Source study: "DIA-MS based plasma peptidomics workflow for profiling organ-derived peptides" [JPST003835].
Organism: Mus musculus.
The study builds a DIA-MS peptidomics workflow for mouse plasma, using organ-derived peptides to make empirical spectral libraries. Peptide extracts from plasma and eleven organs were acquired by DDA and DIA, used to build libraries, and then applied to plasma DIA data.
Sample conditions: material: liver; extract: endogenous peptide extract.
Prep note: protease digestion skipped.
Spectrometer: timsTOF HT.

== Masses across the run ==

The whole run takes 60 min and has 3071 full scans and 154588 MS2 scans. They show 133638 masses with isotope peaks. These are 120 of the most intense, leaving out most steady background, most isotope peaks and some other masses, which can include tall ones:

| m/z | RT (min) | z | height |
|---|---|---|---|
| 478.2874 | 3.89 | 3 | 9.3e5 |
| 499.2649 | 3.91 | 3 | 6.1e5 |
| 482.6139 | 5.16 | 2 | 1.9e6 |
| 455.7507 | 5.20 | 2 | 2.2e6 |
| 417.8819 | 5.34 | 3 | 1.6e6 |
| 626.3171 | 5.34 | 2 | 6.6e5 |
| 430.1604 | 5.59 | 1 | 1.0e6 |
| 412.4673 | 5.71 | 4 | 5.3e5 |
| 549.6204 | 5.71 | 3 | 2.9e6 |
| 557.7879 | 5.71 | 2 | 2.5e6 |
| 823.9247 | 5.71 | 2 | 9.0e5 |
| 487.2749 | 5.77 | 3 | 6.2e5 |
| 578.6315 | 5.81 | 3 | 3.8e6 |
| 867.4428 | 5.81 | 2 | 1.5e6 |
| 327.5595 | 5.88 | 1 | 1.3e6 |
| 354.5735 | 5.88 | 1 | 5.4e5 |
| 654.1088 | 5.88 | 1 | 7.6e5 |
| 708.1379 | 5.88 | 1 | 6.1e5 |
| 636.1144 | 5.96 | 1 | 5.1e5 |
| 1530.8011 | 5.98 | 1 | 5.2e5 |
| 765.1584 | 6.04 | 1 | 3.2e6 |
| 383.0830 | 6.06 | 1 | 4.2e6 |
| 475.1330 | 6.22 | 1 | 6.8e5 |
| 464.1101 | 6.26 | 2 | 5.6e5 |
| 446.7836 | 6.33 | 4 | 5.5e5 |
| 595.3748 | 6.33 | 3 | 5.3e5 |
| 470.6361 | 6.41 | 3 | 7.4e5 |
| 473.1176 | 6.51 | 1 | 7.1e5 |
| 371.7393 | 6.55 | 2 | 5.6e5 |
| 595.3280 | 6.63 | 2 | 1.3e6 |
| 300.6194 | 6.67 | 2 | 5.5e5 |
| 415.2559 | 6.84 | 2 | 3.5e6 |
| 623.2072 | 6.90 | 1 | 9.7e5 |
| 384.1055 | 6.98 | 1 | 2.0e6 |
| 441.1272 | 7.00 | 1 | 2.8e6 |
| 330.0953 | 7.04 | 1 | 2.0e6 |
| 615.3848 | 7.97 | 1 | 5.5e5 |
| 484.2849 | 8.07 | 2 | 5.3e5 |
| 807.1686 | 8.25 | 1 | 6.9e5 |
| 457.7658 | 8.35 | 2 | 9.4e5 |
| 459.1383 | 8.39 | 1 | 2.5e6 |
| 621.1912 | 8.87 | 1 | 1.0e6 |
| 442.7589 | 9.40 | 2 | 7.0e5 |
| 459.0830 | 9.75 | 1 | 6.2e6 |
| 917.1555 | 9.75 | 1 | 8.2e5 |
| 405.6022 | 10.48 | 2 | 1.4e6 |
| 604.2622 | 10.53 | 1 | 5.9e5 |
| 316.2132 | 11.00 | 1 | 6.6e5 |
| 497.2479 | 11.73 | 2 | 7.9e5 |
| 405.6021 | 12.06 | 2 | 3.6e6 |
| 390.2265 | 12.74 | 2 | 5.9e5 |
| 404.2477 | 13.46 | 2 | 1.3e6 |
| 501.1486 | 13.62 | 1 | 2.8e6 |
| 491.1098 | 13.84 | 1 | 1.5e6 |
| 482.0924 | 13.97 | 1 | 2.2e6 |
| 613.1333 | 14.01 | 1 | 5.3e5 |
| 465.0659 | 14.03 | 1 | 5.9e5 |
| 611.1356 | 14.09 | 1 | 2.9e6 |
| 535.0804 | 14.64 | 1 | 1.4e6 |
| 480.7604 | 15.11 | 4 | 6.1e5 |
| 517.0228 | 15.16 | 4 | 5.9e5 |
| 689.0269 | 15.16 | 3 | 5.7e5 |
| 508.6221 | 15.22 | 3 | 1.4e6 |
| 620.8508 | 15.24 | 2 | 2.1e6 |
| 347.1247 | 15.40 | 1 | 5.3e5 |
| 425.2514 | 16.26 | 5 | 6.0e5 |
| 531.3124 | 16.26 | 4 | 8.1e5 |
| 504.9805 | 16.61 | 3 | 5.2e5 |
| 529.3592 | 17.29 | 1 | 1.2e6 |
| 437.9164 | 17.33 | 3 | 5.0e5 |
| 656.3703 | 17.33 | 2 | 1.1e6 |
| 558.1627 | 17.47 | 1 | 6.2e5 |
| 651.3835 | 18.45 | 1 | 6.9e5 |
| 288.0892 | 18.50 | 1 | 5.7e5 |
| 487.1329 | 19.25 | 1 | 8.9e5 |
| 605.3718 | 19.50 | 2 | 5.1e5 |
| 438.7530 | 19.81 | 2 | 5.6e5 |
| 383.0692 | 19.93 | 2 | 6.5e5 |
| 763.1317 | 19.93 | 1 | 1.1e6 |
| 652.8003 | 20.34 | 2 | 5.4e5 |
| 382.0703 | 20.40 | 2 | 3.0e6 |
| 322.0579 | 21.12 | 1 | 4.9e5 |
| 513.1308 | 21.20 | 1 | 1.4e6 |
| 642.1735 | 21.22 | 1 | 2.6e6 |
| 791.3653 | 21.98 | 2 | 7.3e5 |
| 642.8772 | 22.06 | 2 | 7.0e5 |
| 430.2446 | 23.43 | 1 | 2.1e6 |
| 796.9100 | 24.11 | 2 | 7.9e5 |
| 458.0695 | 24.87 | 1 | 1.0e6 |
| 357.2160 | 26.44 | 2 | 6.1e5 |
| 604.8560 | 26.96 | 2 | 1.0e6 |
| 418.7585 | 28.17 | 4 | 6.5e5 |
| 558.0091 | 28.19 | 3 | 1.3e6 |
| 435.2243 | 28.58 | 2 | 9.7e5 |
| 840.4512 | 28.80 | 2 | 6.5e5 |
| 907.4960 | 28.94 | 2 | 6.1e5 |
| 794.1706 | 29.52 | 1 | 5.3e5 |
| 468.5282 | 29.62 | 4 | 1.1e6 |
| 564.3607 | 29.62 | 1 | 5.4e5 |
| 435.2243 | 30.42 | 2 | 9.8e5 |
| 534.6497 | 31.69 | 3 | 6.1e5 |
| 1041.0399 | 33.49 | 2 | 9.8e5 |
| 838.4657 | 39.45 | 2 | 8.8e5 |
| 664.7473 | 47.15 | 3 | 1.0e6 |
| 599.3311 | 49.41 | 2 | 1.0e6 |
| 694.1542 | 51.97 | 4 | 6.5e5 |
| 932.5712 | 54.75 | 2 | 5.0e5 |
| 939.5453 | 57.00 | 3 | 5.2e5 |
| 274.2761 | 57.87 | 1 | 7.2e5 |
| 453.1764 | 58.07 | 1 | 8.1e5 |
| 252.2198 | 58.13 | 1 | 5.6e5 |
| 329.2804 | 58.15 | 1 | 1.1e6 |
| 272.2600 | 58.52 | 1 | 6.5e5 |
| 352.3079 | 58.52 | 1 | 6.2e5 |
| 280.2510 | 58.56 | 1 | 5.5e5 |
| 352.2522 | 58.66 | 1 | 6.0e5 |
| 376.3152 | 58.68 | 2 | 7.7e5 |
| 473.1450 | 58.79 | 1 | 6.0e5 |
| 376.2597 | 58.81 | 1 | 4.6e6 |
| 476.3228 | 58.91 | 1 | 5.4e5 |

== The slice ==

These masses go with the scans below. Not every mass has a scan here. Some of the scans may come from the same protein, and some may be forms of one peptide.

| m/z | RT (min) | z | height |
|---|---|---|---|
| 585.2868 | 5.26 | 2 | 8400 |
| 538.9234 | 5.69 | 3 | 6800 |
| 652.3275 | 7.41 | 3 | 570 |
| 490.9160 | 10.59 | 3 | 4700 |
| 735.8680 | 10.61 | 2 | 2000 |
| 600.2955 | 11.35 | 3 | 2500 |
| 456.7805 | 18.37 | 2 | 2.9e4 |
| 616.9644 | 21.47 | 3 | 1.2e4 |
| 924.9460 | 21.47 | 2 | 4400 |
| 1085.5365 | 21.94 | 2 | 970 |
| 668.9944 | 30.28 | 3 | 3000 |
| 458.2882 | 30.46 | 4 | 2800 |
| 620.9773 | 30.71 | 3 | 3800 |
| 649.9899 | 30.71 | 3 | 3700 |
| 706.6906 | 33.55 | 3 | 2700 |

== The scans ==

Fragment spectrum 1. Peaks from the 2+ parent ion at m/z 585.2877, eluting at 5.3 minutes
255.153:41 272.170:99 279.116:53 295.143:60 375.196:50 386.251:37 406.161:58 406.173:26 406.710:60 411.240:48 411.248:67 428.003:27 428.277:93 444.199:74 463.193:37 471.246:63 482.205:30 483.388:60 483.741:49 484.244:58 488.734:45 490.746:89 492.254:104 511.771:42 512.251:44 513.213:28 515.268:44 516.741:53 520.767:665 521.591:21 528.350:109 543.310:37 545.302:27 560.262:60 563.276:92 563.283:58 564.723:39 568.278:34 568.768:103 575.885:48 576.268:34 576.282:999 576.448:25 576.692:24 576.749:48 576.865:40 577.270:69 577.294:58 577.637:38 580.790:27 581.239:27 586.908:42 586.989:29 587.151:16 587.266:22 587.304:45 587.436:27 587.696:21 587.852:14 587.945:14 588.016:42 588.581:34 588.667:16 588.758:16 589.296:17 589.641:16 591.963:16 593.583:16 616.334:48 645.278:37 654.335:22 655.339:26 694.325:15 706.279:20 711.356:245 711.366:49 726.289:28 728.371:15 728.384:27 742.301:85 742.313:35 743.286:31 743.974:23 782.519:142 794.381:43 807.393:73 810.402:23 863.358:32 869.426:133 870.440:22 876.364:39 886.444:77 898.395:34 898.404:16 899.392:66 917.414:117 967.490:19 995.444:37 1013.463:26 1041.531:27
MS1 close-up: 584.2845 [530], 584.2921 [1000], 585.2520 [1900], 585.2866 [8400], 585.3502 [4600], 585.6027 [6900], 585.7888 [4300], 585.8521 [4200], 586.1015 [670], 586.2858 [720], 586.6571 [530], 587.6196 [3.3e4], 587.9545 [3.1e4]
Proposed peptides: {"EGPGTGQDRPR": "99%"}
Protein: Sterol 26-hydroxylase, mitochondrial (Cyp27a1, Q9DBG1)
Peak annotations:
mz,ion
272.170,y2
406.710,y7-NH3(2+)
411.248,y3-NH3
428.277,y3
483.741,y9-NH3(2+)
484.244,y9-NH3(2+) M+1
492.254,y9(2+)
512.251,y10-NH3(2+)
520.767,y10(2+)
543.310,y4
576.282,prec-H2O(2+)
654.335,y5-NH3
711.356,y6-NH3
728.384,y6
742.301,b8
869.426,y8-NH3
886.444,y8
898.404,b9
995.444,b10

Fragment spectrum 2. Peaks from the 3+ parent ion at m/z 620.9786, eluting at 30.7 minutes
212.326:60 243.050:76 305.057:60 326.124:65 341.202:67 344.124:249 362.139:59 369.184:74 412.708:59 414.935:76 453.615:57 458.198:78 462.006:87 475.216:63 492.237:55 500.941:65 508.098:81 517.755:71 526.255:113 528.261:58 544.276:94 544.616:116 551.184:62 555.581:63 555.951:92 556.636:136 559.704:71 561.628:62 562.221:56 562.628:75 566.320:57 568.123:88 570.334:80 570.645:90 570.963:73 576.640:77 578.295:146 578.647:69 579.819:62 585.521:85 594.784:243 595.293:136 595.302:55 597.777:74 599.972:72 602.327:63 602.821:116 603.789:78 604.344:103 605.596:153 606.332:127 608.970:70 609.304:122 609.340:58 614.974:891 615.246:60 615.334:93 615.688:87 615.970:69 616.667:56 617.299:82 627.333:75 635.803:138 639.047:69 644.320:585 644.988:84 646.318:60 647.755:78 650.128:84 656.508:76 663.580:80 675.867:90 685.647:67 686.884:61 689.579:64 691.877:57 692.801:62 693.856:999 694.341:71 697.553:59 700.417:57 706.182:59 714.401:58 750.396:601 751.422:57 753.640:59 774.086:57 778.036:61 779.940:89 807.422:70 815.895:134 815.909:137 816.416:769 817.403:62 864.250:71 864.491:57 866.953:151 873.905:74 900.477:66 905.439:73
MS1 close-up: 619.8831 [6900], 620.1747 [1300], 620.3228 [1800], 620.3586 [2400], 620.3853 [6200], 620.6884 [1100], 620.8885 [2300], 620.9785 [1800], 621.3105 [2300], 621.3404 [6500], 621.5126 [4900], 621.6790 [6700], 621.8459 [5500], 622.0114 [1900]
Proposed peptides: {"ETMLVVHMPRFRTED": "90%"}
Protein: Antithrombin-III (Serpinc1, P32261)
Peak annotations:
mz,ion
344.124,b3-H2O
362.139,b3
526.255,y8(2+)
544.276,y13(3+)
594.784,y9(2+)
614.974,prec-H2O(3+)
635.803,y10-NH3(2+)
644.320,y10(2+)
693.856,y11(2+)
750.396,y12(2+)
815.909,y13(2+)

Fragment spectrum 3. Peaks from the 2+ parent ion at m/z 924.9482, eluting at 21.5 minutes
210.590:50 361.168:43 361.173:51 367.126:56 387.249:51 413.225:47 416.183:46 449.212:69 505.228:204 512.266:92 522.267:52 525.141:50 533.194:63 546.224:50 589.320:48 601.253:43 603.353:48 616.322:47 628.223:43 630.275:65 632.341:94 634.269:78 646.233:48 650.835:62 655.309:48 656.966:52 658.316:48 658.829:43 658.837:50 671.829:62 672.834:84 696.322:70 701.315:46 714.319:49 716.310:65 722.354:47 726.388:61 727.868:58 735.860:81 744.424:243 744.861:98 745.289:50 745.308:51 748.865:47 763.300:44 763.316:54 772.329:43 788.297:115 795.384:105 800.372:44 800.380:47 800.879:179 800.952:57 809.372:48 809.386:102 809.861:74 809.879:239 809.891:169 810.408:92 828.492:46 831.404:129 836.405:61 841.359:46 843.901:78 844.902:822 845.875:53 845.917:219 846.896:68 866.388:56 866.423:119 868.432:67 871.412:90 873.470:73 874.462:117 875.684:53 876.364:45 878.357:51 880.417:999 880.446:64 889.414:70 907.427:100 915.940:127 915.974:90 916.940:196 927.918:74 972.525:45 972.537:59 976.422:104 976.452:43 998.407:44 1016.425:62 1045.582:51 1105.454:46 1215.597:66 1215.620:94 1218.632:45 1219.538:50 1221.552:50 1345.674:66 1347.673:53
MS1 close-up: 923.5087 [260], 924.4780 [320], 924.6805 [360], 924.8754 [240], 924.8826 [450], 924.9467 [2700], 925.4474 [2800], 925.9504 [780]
Proposed peptides: {"FHKAFLEVNEEGSEAAA": "99%"}
Protein: Antithrombin-III (Serpinc1, P32261)
Peak annotations:
mz,ion
361.173,y4
413.225,b3
505.228,y6
634.269,y7
672.834,b11(2+)
735.860,b13-H2O(2+)
744.424,b6
744.861,b13(2+)
745.308,y8-H2O
763.316,y8
800.372,b14-H2O(2+)
800.879,b14-NH3(2+)
809.386,b14(2+)
809.891,b14(2+) M+1
844.902,b15(2+)
871.412,b16-H2O(2+)
873.470,b7
880.417,b16(2+)
915.940,prec-H2O(2+)
972.525,b8
976.422,y10
1105.454,y11
1215.620,b10

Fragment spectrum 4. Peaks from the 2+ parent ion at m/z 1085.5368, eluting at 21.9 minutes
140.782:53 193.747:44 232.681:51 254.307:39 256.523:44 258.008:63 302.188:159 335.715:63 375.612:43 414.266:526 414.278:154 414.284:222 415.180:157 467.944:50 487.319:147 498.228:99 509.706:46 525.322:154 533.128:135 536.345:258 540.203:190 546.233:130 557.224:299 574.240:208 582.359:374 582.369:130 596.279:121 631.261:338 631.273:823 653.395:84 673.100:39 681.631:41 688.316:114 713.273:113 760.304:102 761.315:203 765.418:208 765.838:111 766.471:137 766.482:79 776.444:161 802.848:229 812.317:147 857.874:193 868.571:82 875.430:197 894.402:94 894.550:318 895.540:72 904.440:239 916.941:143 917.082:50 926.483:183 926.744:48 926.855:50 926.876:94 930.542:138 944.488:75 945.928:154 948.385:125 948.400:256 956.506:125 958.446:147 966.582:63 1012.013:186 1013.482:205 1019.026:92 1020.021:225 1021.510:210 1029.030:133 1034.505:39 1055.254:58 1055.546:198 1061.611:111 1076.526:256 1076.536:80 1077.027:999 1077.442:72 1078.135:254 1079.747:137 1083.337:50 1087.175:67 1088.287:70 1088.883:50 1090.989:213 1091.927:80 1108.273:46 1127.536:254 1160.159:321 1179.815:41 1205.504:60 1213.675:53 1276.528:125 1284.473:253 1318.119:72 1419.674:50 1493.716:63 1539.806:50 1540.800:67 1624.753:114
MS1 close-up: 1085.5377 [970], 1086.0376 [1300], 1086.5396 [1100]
Proposed peptides: {"KATIPAALQAQESTEGPGTGQD": "99%"}
Protein: Sterol 26-hydroxylase, mitochondrial (Cyp27a1, Q9DBG1)
Peak annotations:
mz,ion
414.266,b4
557.224,y6-NH3
574.240,y6
582.359,b6
631.273,y7
653.395,b7
760.304,y8
766.482,b8
894.550,b9
926.483,b19(2+)
948.385,y10
1019.026,b21(2+)
1076.526,prec-H2O(2+)
1077.027,prec-NH3(2+)
1077.442,y11
1205.504,y12
1276.528,y13
1539.806,b15
1540.800,b15 M+1

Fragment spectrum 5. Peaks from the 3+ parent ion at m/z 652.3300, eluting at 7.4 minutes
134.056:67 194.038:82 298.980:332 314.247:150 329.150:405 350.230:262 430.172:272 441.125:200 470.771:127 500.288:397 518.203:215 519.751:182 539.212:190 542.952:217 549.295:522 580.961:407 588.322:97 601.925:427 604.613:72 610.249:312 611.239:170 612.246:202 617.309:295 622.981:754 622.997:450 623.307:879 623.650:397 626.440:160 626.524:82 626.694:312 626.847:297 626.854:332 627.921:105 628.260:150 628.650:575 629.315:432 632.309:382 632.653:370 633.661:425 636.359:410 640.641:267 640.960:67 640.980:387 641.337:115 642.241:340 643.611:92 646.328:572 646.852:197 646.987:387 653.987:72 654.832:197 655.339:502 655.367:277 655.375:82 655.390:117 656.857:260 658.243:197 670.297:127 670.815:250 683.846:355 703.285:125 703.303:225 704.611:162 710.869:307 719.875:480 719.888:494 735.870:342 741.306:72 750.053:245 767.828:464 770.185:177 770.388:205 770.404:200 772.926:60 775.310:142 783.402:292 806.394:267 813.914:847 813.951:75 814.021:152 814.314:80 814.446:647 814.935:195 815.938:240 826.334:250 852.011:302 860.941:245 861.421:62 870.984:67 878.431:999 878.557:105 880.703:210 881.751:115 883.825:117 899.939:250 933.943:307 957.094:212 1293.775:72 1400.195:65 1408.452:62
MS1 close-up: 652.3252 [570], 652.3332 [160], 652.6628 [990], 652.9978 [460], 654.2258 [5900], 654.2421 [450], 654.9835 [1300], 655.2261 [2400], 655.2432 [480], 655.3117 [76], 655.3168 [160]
Proposed peptides: {"AQESTEGPGTGQDRPRLR": "90%"}
Protein: Sterol 26-hydroxylase, mitochondrial (Cyp27a1, Q9DBG1)
Peak annotations:
mz,ion
329.150,b3
470.771,y7(2+)
626.847,y11(2+)
628.260,b6-H2O
646.328,prec-H2O(3+)
646.852,y12-NH3(2+)
655.367,y12(2+)
703.285,b7
710.869,y13-H2O(2+)
719.875,y13(2+)
770.404,y14(2+)
813.914,y15(2+)
878.431,y16(2+)
933.943,y17-NH3(2+)

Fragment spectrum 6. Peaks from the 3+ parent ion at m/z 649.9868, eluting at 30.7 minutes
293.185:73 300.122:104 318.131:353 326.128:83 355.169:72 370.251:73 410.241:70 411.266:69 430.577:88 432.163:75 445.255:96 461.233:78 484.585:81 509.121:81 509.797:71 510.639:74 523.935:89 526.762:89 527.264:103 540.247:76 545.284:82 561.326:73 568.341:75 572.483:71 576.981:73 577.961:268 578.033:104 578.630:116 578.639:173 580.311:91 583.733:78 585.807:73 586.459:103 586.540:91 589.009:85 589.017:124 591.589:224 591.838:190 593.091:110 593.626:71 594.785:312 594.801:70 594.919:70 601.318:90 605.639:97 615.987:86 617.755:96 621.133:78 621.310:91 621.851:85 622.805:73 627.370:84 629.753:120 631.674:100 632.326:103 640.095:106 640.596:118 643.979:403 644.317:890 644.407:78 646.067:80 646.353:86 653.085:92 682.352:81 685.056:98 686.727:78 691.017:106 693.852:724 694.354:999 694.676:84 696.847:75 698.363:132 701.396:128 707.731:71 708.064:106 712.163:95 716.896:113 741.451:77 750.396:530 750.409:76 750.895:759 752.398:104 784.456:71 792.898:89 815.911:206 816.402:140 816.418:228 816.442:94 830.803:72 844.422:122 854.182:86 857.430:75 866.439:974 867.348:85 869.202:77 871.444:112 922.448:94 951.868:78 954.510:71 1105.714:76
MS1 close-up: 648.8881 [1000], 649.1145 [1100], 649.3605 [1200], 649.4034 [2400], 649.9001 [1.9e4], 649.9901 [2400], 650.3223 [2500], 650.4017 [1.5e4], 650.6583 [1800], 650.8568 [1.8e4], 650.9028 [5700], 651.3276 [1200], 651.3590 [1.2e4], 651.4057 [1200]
Compared with scan 2, the neutral mass is about 87.02 Da heavier. The peaks in common include scan 2's y9(2+), y10(2+), y11(2+), y12(2+) and y13(2+).
Proposed peptides: {"SETMLVVHMPRFRTED": "90%"}
Protein: Antithrombin-III (Serpinc1, P32261)
Peak annotations:
mz,ion
300.122,b3-H2O
318.131,b3
561.326,internal RFRT
577.961,y14(3+)
594.785,y9(2+)
632.326,b11-H2O(2+)
643.979,prec-H2O(3+)
644.317,y10(2+)
693.852,y11(2+)
694.354,y11(2+) M+1
750.396,y12(2+)
750.895,y12(2+) M+1
815.911,y13(2+)
816.418,y13(2+) M+1
857.430,y14-H2O(2+)
866.439,y14(2+)
922.448,y15-NH3(2+)

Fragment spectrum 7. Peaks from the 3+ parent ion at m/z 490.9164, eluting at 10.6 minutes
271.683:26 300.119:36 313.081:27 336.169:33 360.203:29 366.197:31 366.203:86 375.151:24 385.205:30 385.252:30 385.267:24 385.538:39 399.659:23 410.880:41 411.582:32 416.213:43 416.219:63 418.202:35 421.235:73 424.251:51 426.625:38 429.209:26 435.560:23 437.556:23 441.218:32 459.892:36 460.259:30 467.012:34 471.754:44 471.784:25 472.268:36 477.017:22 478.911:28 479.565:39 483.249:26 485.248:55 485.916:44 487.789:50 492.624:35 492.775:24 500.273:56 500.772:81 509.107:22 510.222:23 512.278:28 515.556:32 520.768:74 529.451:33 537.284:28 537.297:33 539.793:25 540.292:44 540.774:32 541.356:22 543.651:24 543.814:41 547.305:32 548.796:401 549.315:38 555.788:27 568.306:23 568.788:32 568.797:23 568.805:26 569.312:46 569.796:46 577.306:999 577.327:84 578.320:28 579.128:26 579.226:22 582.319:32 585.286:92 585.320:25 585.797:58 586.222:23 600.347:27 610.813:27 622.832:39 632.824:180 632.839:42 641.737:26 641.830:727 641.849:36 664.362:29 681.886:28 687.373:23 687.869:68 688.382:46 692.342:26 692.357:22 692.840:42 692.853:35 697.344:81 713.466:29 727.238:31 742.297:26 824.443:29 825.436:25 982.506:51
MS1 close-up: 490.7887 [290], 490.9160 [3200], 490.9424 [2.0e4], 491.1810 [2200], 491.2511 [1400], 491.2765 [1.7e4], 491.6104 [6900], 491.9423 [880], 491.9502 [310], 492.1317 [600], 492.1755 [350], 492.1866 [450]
Proposed peptides: {"STEGPGTGQDRPRL": "99%"}
Protein: Sterol 26-hydroxylase, mitochondrial (Cyp27a1, Q9DBG1)
Peak annotations:
mz,ion
300.119,b3-H2O
375.151,b4
385.205,y11(3+)
385.252,y3
385.538,y11(3+) M+1
421.235,y7(2+)
471.754,y8(2+)
485.248,prec-NH3(3+)
500.273,y9(2+)
539.793,y10-H2O(2+)
540.292,y10-NH3(2+)
541.356,y4
548.796,y10(2+)
568.306,y11-H2O(2+)
568.797,y11-NH3(2+)
568.805,y11-H2O(2+) M+1
577.306,y11(2+)
632.824,y12-H2O(2+)
641.830,y12(2+)
692.357,y13(2+)
692.853,y13(2+) M+1
824.443,y7-NH3
982.506,y9-NH3

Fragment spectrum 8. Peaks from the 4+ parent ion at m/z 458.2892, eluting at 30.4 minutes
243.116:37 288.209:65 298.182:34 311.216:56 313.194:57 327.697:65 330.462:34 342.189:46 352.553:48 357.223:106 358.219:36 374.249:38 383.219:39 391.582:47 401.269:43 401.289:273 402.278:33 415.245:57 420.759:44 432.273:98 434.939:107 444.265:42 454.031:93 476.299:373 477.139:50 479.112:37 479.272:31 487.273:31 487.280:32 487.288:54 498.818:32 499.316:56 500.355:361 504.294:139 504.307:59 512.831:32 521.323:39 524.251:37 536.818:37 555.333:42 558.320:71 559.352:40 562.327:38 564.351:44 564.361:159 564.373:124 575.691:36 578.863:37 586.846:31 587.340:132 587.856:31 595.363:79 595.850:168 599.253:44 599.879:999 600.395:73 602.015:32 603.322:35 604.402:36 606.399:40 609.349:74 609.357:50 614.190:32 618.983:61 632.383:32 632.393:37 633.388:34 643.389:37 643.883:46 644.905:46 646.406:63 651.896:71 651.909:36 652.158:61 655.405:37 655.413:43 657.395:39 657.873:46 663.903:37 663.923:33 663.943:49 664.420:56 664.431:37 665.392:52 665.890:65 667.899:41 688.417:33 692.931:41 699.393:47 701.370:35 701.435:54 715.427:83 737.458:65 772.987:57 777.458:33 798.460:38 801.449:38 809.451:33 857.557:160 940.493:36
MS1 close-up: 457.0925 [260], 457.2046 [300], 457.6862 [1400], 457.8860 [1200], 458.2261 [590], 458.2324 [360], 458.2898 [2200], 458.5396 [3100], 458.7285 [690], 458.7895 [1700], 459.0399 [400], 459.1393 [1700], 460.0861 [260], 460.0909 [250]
Proposed peptides: {"RVTFKANRPFLVLIR": "99%"}
Protein: Antithrombin-III (Serpinc1, P32261)
Peak annotations:
mz,ion
342.189,internal ANR
357.223,b3
401.289,y3
444.265,b11(3+)
454.031,prec-NH3(4+)
476.299,a4
487.273,b4-NH3
487.288,b8(2+)
498.818,y8-NH3(2+)
500.355,y4
504.294,b4
564.361,y9(2+)
599.879,y10(2+)
609.349,b10(2+)
632.383,b5
655.405,y11-NH3(2+)
663.923,y11(2+)
665.890,b11(2+)
715.427,b12(2+)
737.458,y12(2+)
857.557,y7

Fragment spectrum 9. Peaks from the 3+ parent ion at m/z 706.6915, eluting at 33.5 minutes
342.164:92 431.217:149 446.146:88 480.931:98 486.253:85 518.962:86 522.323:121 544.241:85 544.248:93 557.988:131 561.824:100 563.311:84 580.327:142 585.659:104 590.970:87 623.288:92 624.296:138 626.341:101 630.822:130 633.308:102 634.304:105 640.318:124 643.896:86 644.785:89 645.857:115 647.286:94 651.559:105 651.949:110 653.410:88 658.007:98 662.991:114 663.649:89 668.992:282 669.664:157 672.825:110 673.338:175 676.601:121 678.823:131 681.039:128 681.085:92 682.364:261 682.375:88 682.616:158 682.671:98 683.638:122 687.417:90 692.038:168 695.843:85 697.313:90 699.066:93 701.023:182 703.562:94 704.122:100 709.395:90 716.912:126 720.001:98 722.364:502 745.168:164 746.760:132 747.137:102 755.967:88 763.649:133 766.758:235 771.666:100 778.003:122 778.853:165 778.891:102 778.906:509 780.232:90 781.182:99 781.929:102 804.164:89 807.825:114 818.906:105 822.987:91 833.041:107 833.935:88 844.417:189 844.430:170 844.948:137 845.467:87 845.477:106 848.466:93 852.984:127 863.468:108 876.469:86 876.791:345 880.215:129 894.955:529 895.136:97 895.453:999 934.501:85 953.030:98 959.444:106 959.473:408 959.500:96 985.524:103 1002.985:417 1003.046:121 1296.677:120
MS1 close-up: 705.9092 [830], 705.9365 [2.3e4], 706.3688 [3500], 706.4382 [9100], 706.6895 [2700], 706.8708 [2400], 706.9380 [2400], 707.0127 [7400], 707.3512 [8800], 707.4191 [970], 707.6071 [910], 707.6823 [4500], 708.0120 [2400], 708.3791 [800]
Proposed peptides: {"LSETMLVVHMPRFRTEDG": "90%"}
Protein: Antithrombin-III (Serpinc1, P32261)
Peak annotations:
mz,ion
431.217,b4
544.241,b5-H2O
623.288,y10(2+)
668.992,y17(3+)
672.825,y11(2+)
701.023,prec-NH3(3+)
722.364,y12(2+)
778.906,y13(2+)
844.430,y14(2+)
894.955,y15(2+)
895.453,y15(2+) M+1
959.473,y16(2+)
1002.985,y17(2+)

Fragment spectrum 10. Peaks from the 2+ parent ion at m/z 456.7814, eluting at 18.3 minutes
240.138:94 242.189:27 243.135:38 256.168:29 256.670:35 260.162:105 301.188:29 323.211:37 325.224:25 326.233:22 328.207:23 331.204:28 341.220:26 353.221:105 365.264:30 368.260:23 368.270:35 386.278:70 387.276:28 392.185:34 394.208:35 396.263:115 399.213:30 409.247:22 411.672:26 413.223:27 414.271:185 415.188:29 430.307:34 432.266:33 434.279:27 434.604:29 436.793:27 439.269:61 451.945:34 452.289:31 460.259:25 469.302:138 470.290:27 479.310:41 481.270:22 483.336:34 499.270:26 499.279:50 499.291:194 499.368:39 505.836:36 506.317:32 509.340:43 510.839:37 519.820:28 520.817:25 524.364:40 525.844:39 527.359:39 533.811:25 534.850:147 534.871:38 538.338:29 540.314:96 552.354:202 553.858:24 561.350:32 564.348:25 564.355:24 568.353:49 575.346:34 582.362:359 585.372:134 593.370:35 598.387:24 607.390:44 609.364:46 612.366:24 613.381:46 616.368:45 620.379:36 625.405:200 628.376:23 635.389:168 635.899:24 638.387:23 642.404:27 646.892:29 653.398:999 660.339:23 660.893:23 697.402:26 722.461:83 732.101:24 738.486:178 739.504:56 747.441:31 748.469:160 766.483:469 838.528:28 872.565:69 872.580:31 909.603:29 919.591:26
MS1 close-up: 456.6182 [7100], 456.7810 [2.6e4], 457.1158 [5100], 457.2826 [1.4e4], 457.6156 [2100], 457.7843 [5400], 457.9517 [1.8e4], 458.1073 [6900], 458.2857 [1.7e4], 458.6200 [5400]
Relative to scan 4, this peptide measures about 1257.51 Da lighter. Recurring here: that scan's b4, b6, b7 and b8.
Proposed peptides: {"KATIPAALQ": "99%"}
Protein: Sterol 26-hydroxylase, mitochondrial (Cyp27a1, Q9DBG1)
Peak annotations:
mz,ion
243.135,y2-NH3
256.168,b5(2+)
260.162,y2
301.188,b3
331.204,y3
353.221,internal IPAA
386.278,a4
396.263,b4-H2O
414.271,b4
499.291,y5
564.348,b6-H2O
582.362,b6
612.366,y6
625.405,a7
635.389,b7-H2O
653.398,b7
738.486,a8
748.469,b8-H2O
766.483,b8

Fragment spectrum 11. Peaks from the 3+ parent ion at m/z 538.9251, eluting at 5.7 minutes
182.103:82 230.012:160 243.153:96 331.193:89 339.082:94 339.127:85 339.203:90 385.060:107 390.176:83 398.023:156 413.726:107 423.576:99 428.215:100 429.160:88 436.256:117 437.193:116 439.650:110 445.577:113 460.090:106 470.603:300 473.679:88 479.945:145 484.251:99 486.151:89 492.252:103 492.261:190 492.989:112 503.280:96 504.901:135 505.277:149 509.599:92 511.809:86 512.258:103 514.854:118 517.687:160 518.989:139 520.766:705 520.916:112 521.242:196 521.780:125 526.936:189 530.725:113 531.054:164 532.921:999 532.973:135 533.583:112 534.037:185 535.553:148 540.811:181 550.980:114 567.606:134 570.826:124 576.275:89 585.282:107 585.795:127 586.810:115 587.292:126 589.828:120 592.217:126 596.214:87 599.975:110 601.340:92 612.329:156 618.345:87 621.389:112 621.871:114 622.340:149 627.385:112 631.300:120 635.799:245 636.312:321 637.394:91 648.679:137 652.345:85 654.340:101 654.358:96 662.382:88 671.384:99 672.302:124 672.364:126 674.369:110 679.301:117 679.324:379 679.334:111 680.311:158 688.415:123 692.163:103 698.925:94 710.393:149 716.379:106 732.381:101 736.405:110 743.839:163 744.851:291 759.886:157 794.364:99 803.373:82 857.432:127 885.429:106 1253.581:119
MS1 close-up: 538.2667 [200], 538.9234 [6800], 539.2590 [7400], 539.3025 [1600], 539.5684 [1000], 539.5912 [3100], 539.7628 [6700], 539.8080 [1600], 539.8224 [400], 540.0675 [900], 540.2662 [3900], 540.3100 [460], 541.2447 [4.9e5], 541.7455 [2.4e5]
Proposed peptides: {"QESTEGPGTGQDRPR": "99%"}
Protein: Sterol 26-hydroxylase, mitochondrial (Cyp27a1, Q9DBG1)
Peak annotations:
mz,ion
429.160,b4-NH3
492.252,y9(2+)
512.258,y10-NH3(2+)
520.766,y10(2+)
532.921,prec-H2O(3+)
576.275,y11-H2O(2+)
585.282,y11(2+)
635.799,y12(2+)
654.340,y5-NH3
672.302,b13(2+)
679.324,y13(2+)
743.839,y14(2+)
1253.581,y12-NH3

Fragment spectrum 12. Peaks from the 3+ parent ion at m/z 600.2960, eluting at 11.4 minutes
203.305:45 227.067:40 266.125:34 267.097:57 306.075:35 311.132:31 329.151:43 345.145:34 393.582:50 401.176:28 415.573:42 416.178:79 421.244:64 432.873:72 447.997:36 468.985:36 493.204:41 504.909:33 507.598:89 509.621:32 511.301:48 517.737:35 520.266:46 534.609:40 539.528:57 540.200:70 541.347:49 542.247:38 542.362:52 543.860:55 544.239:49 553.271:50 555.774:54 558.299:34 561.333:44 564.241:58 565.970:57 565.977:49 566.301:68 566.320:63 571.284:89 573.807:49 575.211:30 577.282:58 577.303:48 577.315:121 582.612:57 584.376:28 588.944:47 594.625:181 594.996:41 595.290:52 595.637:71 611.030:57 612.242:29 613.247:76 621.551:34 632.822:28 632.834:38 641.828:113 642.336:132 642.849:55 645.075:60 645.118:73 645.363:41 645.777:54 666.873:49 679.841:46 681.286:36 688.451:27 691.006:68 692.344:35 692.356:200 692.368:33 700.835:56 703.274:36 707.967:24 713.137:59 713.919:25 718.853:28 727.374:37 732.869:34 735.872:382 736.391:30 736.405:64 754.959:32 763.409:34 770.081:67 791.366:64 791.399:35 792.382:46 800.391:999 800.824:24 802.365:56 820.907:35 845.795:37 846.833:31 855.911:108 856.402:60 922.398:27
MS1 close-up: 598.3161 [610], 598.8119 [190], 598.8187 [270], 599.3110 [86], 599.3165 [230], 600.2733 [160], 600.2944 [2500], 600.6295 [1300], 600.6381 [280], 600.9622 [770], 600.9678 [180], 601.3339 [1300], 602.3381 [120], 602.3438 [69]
Compared with scan 5, the neutral mass is about 156.10 Da lighter. Recurring here: scan 5's b3. Moved by the same mass, divided by the ion's charge: scan 5's y12(2+) to 577.303 (y11(2+) here), y13(2+) to 641.828 (y12(2+) here), y14(2+) to 692.356 (y13(2+) here), y15(2+) to 735.872 (y14(2+) here), y16(2+) to 800.391 (y15(2+) here).
Proposed peptides: {"AQESTEGPGTGQDRPRL": "90%"}
Protein: Sterol 26-hydroxylase, mitochondrial (Cyp27a1, Q9DBG1)
Peak annotations:
mz,ion
311.132,b3-H2O
329.151,b3
416.178,b4
421.244,y7(2+)
541.347,y4
577.303,y11(2+)
594.625,prec-NH3(3+)
632.822,y12-H2O(2+)
641.828,y12(2+)
692.356,y13(2+)
735.872,y14(2+)
791.399,y15-H2O(2+)
800.391,y15(2+)
855.911,y16-NH3(2+)

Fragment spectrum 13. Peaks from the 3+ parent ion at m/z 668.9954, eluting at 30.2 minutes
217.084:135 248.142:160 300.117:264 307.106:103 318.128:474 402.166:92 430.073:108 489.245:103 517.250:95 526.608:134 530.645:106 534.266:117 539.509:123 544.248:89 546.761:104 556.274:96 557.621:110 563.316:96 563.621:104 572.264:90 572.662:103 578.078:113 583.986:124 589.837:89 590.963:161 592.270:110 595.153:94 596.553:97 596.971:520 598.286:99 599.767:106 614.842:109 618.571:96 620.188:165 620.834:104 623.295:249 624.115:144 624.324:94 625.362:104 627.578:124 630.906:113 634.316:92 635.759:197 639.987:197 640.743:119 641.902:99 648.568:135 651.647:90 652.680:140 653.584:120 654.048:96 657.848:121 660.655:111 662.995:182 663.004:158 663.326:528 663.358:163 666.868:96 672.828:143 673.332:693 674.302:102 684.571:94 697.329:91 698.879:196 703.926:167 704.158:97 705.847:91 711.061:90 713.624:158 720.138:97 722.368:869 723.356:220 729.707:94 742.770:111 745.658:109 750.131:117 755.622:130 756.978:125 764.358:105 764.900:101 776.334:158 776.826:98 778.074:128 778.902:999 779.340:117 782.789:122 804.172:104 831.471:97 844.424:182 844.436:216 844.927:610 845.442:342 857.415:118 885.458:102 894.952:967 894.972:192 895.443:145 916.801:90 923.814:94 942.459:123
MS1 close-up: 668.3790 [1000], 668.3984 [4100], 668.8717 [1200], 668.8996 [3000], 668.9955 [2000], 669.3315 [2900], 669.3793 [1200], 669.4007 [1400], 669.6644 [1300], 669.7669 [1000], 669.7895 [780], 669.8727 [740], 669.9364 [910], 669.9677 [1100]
Relative to scan 6, this peptide measures about 57.03 Da heavier. Recurring here: that scan's b3. Shifted by that mass, divided by the ion's charge: that scan's y9(2+) to 623.295 (y10(2+) here), y10(2+) to 672.828 (y11(2+) here), y11(2+) to 722.368 (y12(2+) here), y12(2+) to 778.902 (y13(2+) here), y13(2+) to 844.424 (y14(2+) here).
Proposed peptides: {"SETMLVVHMPRFRTEDG": "90%"}
Protein: Antithrombin-III (Serpinc1, P32261)
Peak annotations:
mz,ion
217.084,b2
300.117,b3-H2O
318.128,b3
489.245,y8(2+)
534.266,internal FRTE
544.248,b5-H2O
596.971,y15(3+)
623.295,y10(2+)
639.987,y16(3+)
662.995,prec-H2O(3+)
663.326,prec-NH3(3+)
672.828,y11(2+)
705.847,b12-H2O(2+)
722.368,y12(2+)
778.902,y13(2+)
844.424,y14(2+)
894.952,y15(2+)

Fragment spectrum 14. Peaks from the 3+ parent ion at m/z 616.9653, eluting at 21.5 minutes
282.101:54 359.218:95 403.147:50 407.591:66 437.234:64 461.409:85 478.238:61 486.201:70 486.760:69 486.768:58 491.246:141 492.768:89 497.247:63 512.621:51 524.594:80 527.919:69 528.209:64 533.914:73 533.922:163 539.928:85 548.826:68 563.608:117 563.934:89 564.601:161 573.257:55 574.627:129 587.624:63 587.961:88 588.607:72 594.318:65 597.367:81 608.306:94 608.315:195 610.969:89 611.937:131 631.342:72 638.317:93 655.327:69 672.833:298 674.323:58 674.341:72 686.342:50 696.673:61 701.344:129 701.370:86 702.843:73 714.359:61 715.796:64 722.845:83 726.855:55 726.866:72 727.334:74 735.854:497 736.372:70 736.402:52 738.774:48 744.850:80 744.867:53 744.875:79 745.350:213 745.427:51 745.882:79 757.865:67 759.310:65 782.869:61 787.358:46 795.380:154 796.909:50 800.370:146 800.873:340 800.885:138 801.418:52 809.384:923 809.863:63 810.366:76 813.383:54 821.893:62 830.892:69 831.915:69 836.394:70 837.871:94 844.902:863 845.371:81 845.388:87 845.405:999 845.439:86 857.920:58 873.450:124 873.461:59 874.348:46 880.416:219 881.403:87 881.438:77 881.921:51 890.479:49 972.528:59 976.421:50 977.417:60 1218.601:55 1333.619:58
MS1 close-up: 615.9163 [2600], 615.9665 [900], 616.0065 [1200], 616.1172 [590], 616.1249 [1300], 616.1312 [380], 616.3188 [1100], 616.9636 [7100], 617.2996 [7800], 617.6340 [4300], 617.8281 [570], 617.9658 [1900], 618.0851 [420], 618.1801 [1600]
The same neutral mass as scan 3, at another charge and at about the same time. Shared peaks include scan 3's b7, b8, b11(2+), b13(2+), b14(2+), b15(2+), b16(2+) and y10.
Proposed peptides: {"FHKAFLEVNEEGSEAAA": "99%"}
Protein: Antithrombin-III (Serpinc1, P32261)
Peak annotations:
mz,ion
403.147,internal EEGS
437.234,b7(2+)
486.768,b8(2+)
608.315,b10(2+)
631.342,b5
672.833,b11(2+)
701.344,b12(2+)
735.854,b13-H2O(2+)
744.867,b13(2+)
782.869,y15(2+)
800.370,b14-H2O(2+)
800.873,b14-NH3(2+)
809.384,b14(2+)
836.394,b15-NH3(2+)
844.902,b15(2+)
845.405,b15(2+) M+1
873.461,b7
880.416,b16(2+)
972.528,b8
976.421,y10
977.417,y10 M+1

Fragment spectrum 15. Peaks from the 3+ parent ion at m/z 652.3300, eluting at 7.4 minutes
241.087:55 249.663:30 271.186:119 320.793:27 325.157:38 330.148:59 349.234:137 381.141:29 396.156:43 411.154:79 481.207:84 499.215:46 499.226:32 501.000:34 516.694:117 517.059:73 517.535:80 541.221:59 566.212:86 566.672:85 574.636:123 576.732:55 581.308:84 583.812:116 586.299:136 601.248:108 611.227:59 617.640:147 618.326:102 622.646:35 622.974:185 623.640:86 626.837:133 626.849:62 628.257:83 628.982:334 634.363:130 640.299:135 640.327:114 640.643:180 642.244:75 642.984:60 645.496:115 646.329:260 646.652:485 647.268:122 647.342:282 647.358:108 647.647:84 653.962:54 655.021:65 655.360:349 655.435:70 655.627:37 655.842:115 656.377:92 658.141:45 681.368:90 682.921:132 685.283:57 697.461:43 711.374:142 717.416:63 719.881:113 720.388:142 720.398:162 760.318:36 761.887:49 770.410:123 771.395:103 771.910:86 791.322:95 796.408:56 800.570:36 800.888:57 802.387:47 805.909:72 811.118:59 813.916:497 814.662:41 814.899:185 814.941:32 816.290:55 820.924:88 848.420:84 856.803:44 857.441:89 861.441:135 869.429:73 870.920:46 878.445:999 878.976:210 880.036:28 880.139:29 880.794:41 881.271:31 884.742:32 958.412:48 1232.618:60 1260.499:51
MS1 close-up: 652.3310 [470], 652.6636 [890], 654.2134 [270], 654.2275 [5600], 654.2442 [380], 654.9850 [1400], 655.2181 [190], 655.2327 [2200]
Same precursor as scan 5 and at about the same time. The peaks in common include scan 5's y11(2+), y12(2+), y13(2+), y14(2+), y15(2+) and y16(2+).
Proposed peptides: {"AQESTEGPGTGQDRPRLR": "99%"}
Protein: Sterol 26-hydroxylase, mitochondrial (Cyp27a1, Q9DBG1)
Peak annotations:
mz,ion
271.186,y4(2+)
349.234,y5(2+)
499.215,b5-H2O
626.849,y11(2+)
628.257,b6-H2O
646.329,prec-H2O(3+)
646.652,prec-NH3(3+)
655.360,y12(2+)
685.283,b7-H2O
697.461,y5
711.374,y13-NH3(2+)
719.881,y13(2+)
720.388,y13(2+) M+1
761.887,y14-NH3(2+)
770.410,y14(2+)
813.916,y15(2+)
878.445,y16(2+)
958.412,b10

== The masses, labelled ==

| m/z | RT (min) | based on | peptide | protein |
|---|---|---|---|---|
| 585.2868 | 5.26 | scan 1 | EGPGTGQDRPR | Cyp27a1 |
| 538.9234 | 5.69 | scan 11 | QESTEGPGTGQDRPR | Cyp27a1 |
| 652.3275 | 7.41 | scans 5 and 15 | AQESTEGPGTGQDRPRLR | Cyp27a1 |
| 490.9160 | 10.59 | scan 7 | STEGPGTGQDRPRL | Cyp27a1 |
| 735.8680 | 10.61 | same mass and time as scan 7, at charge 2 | STEGPGTGQDRPRL | Cyp27a1 |
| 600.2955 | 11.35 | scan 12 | AQESTEGPGTGQDRPRL | Cyp27a1 |
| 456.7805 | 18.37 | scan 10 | KATIPAALQ | Cyp27a1 |
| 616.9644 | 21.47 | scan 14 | FHKAFLEVNEEGSEAAA | Serpinc1 |
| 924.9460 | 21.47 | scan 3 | FHKAFLEVNEEGSEAAA | Serpinc1 |
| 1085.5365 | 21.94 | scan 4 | KATIPAALQAQESTEGPGTGQD | Cyp27a1 |
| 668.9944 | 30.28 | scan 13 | SETMLVVHMPRFRTEDG | Serpinc1 |
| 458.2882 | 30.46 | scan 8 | RVTFKANRPFLVLIR | Serpinc1 |
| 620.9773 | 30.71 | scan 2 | ETMLVVHMPRFRTED | Serpinc1 |
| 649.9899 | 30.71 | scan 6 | SETMLVVHMPRFRTED | Serpinc1 |
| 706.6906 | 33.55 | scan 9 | LSETMLVVHMPRFRTEDG | Serpinc1 |

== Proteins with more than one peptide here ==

- Scans 1, 4, 5, 7, 10, 11, 12 and 15: 7 peptides of Sterol 26-hydroxylase, mitochondrial (Cyp27a1, Q9DBG1). These scans cover residues 31-57 of its 533 residues.
- Scans 2, 3, 6, 8, 9, 13 and 14: 6 peptides of Antithrombin-III (Serpinc1, P32261). These scans cover residues 344-361, 401-417 and 432-446 of its 465 residues.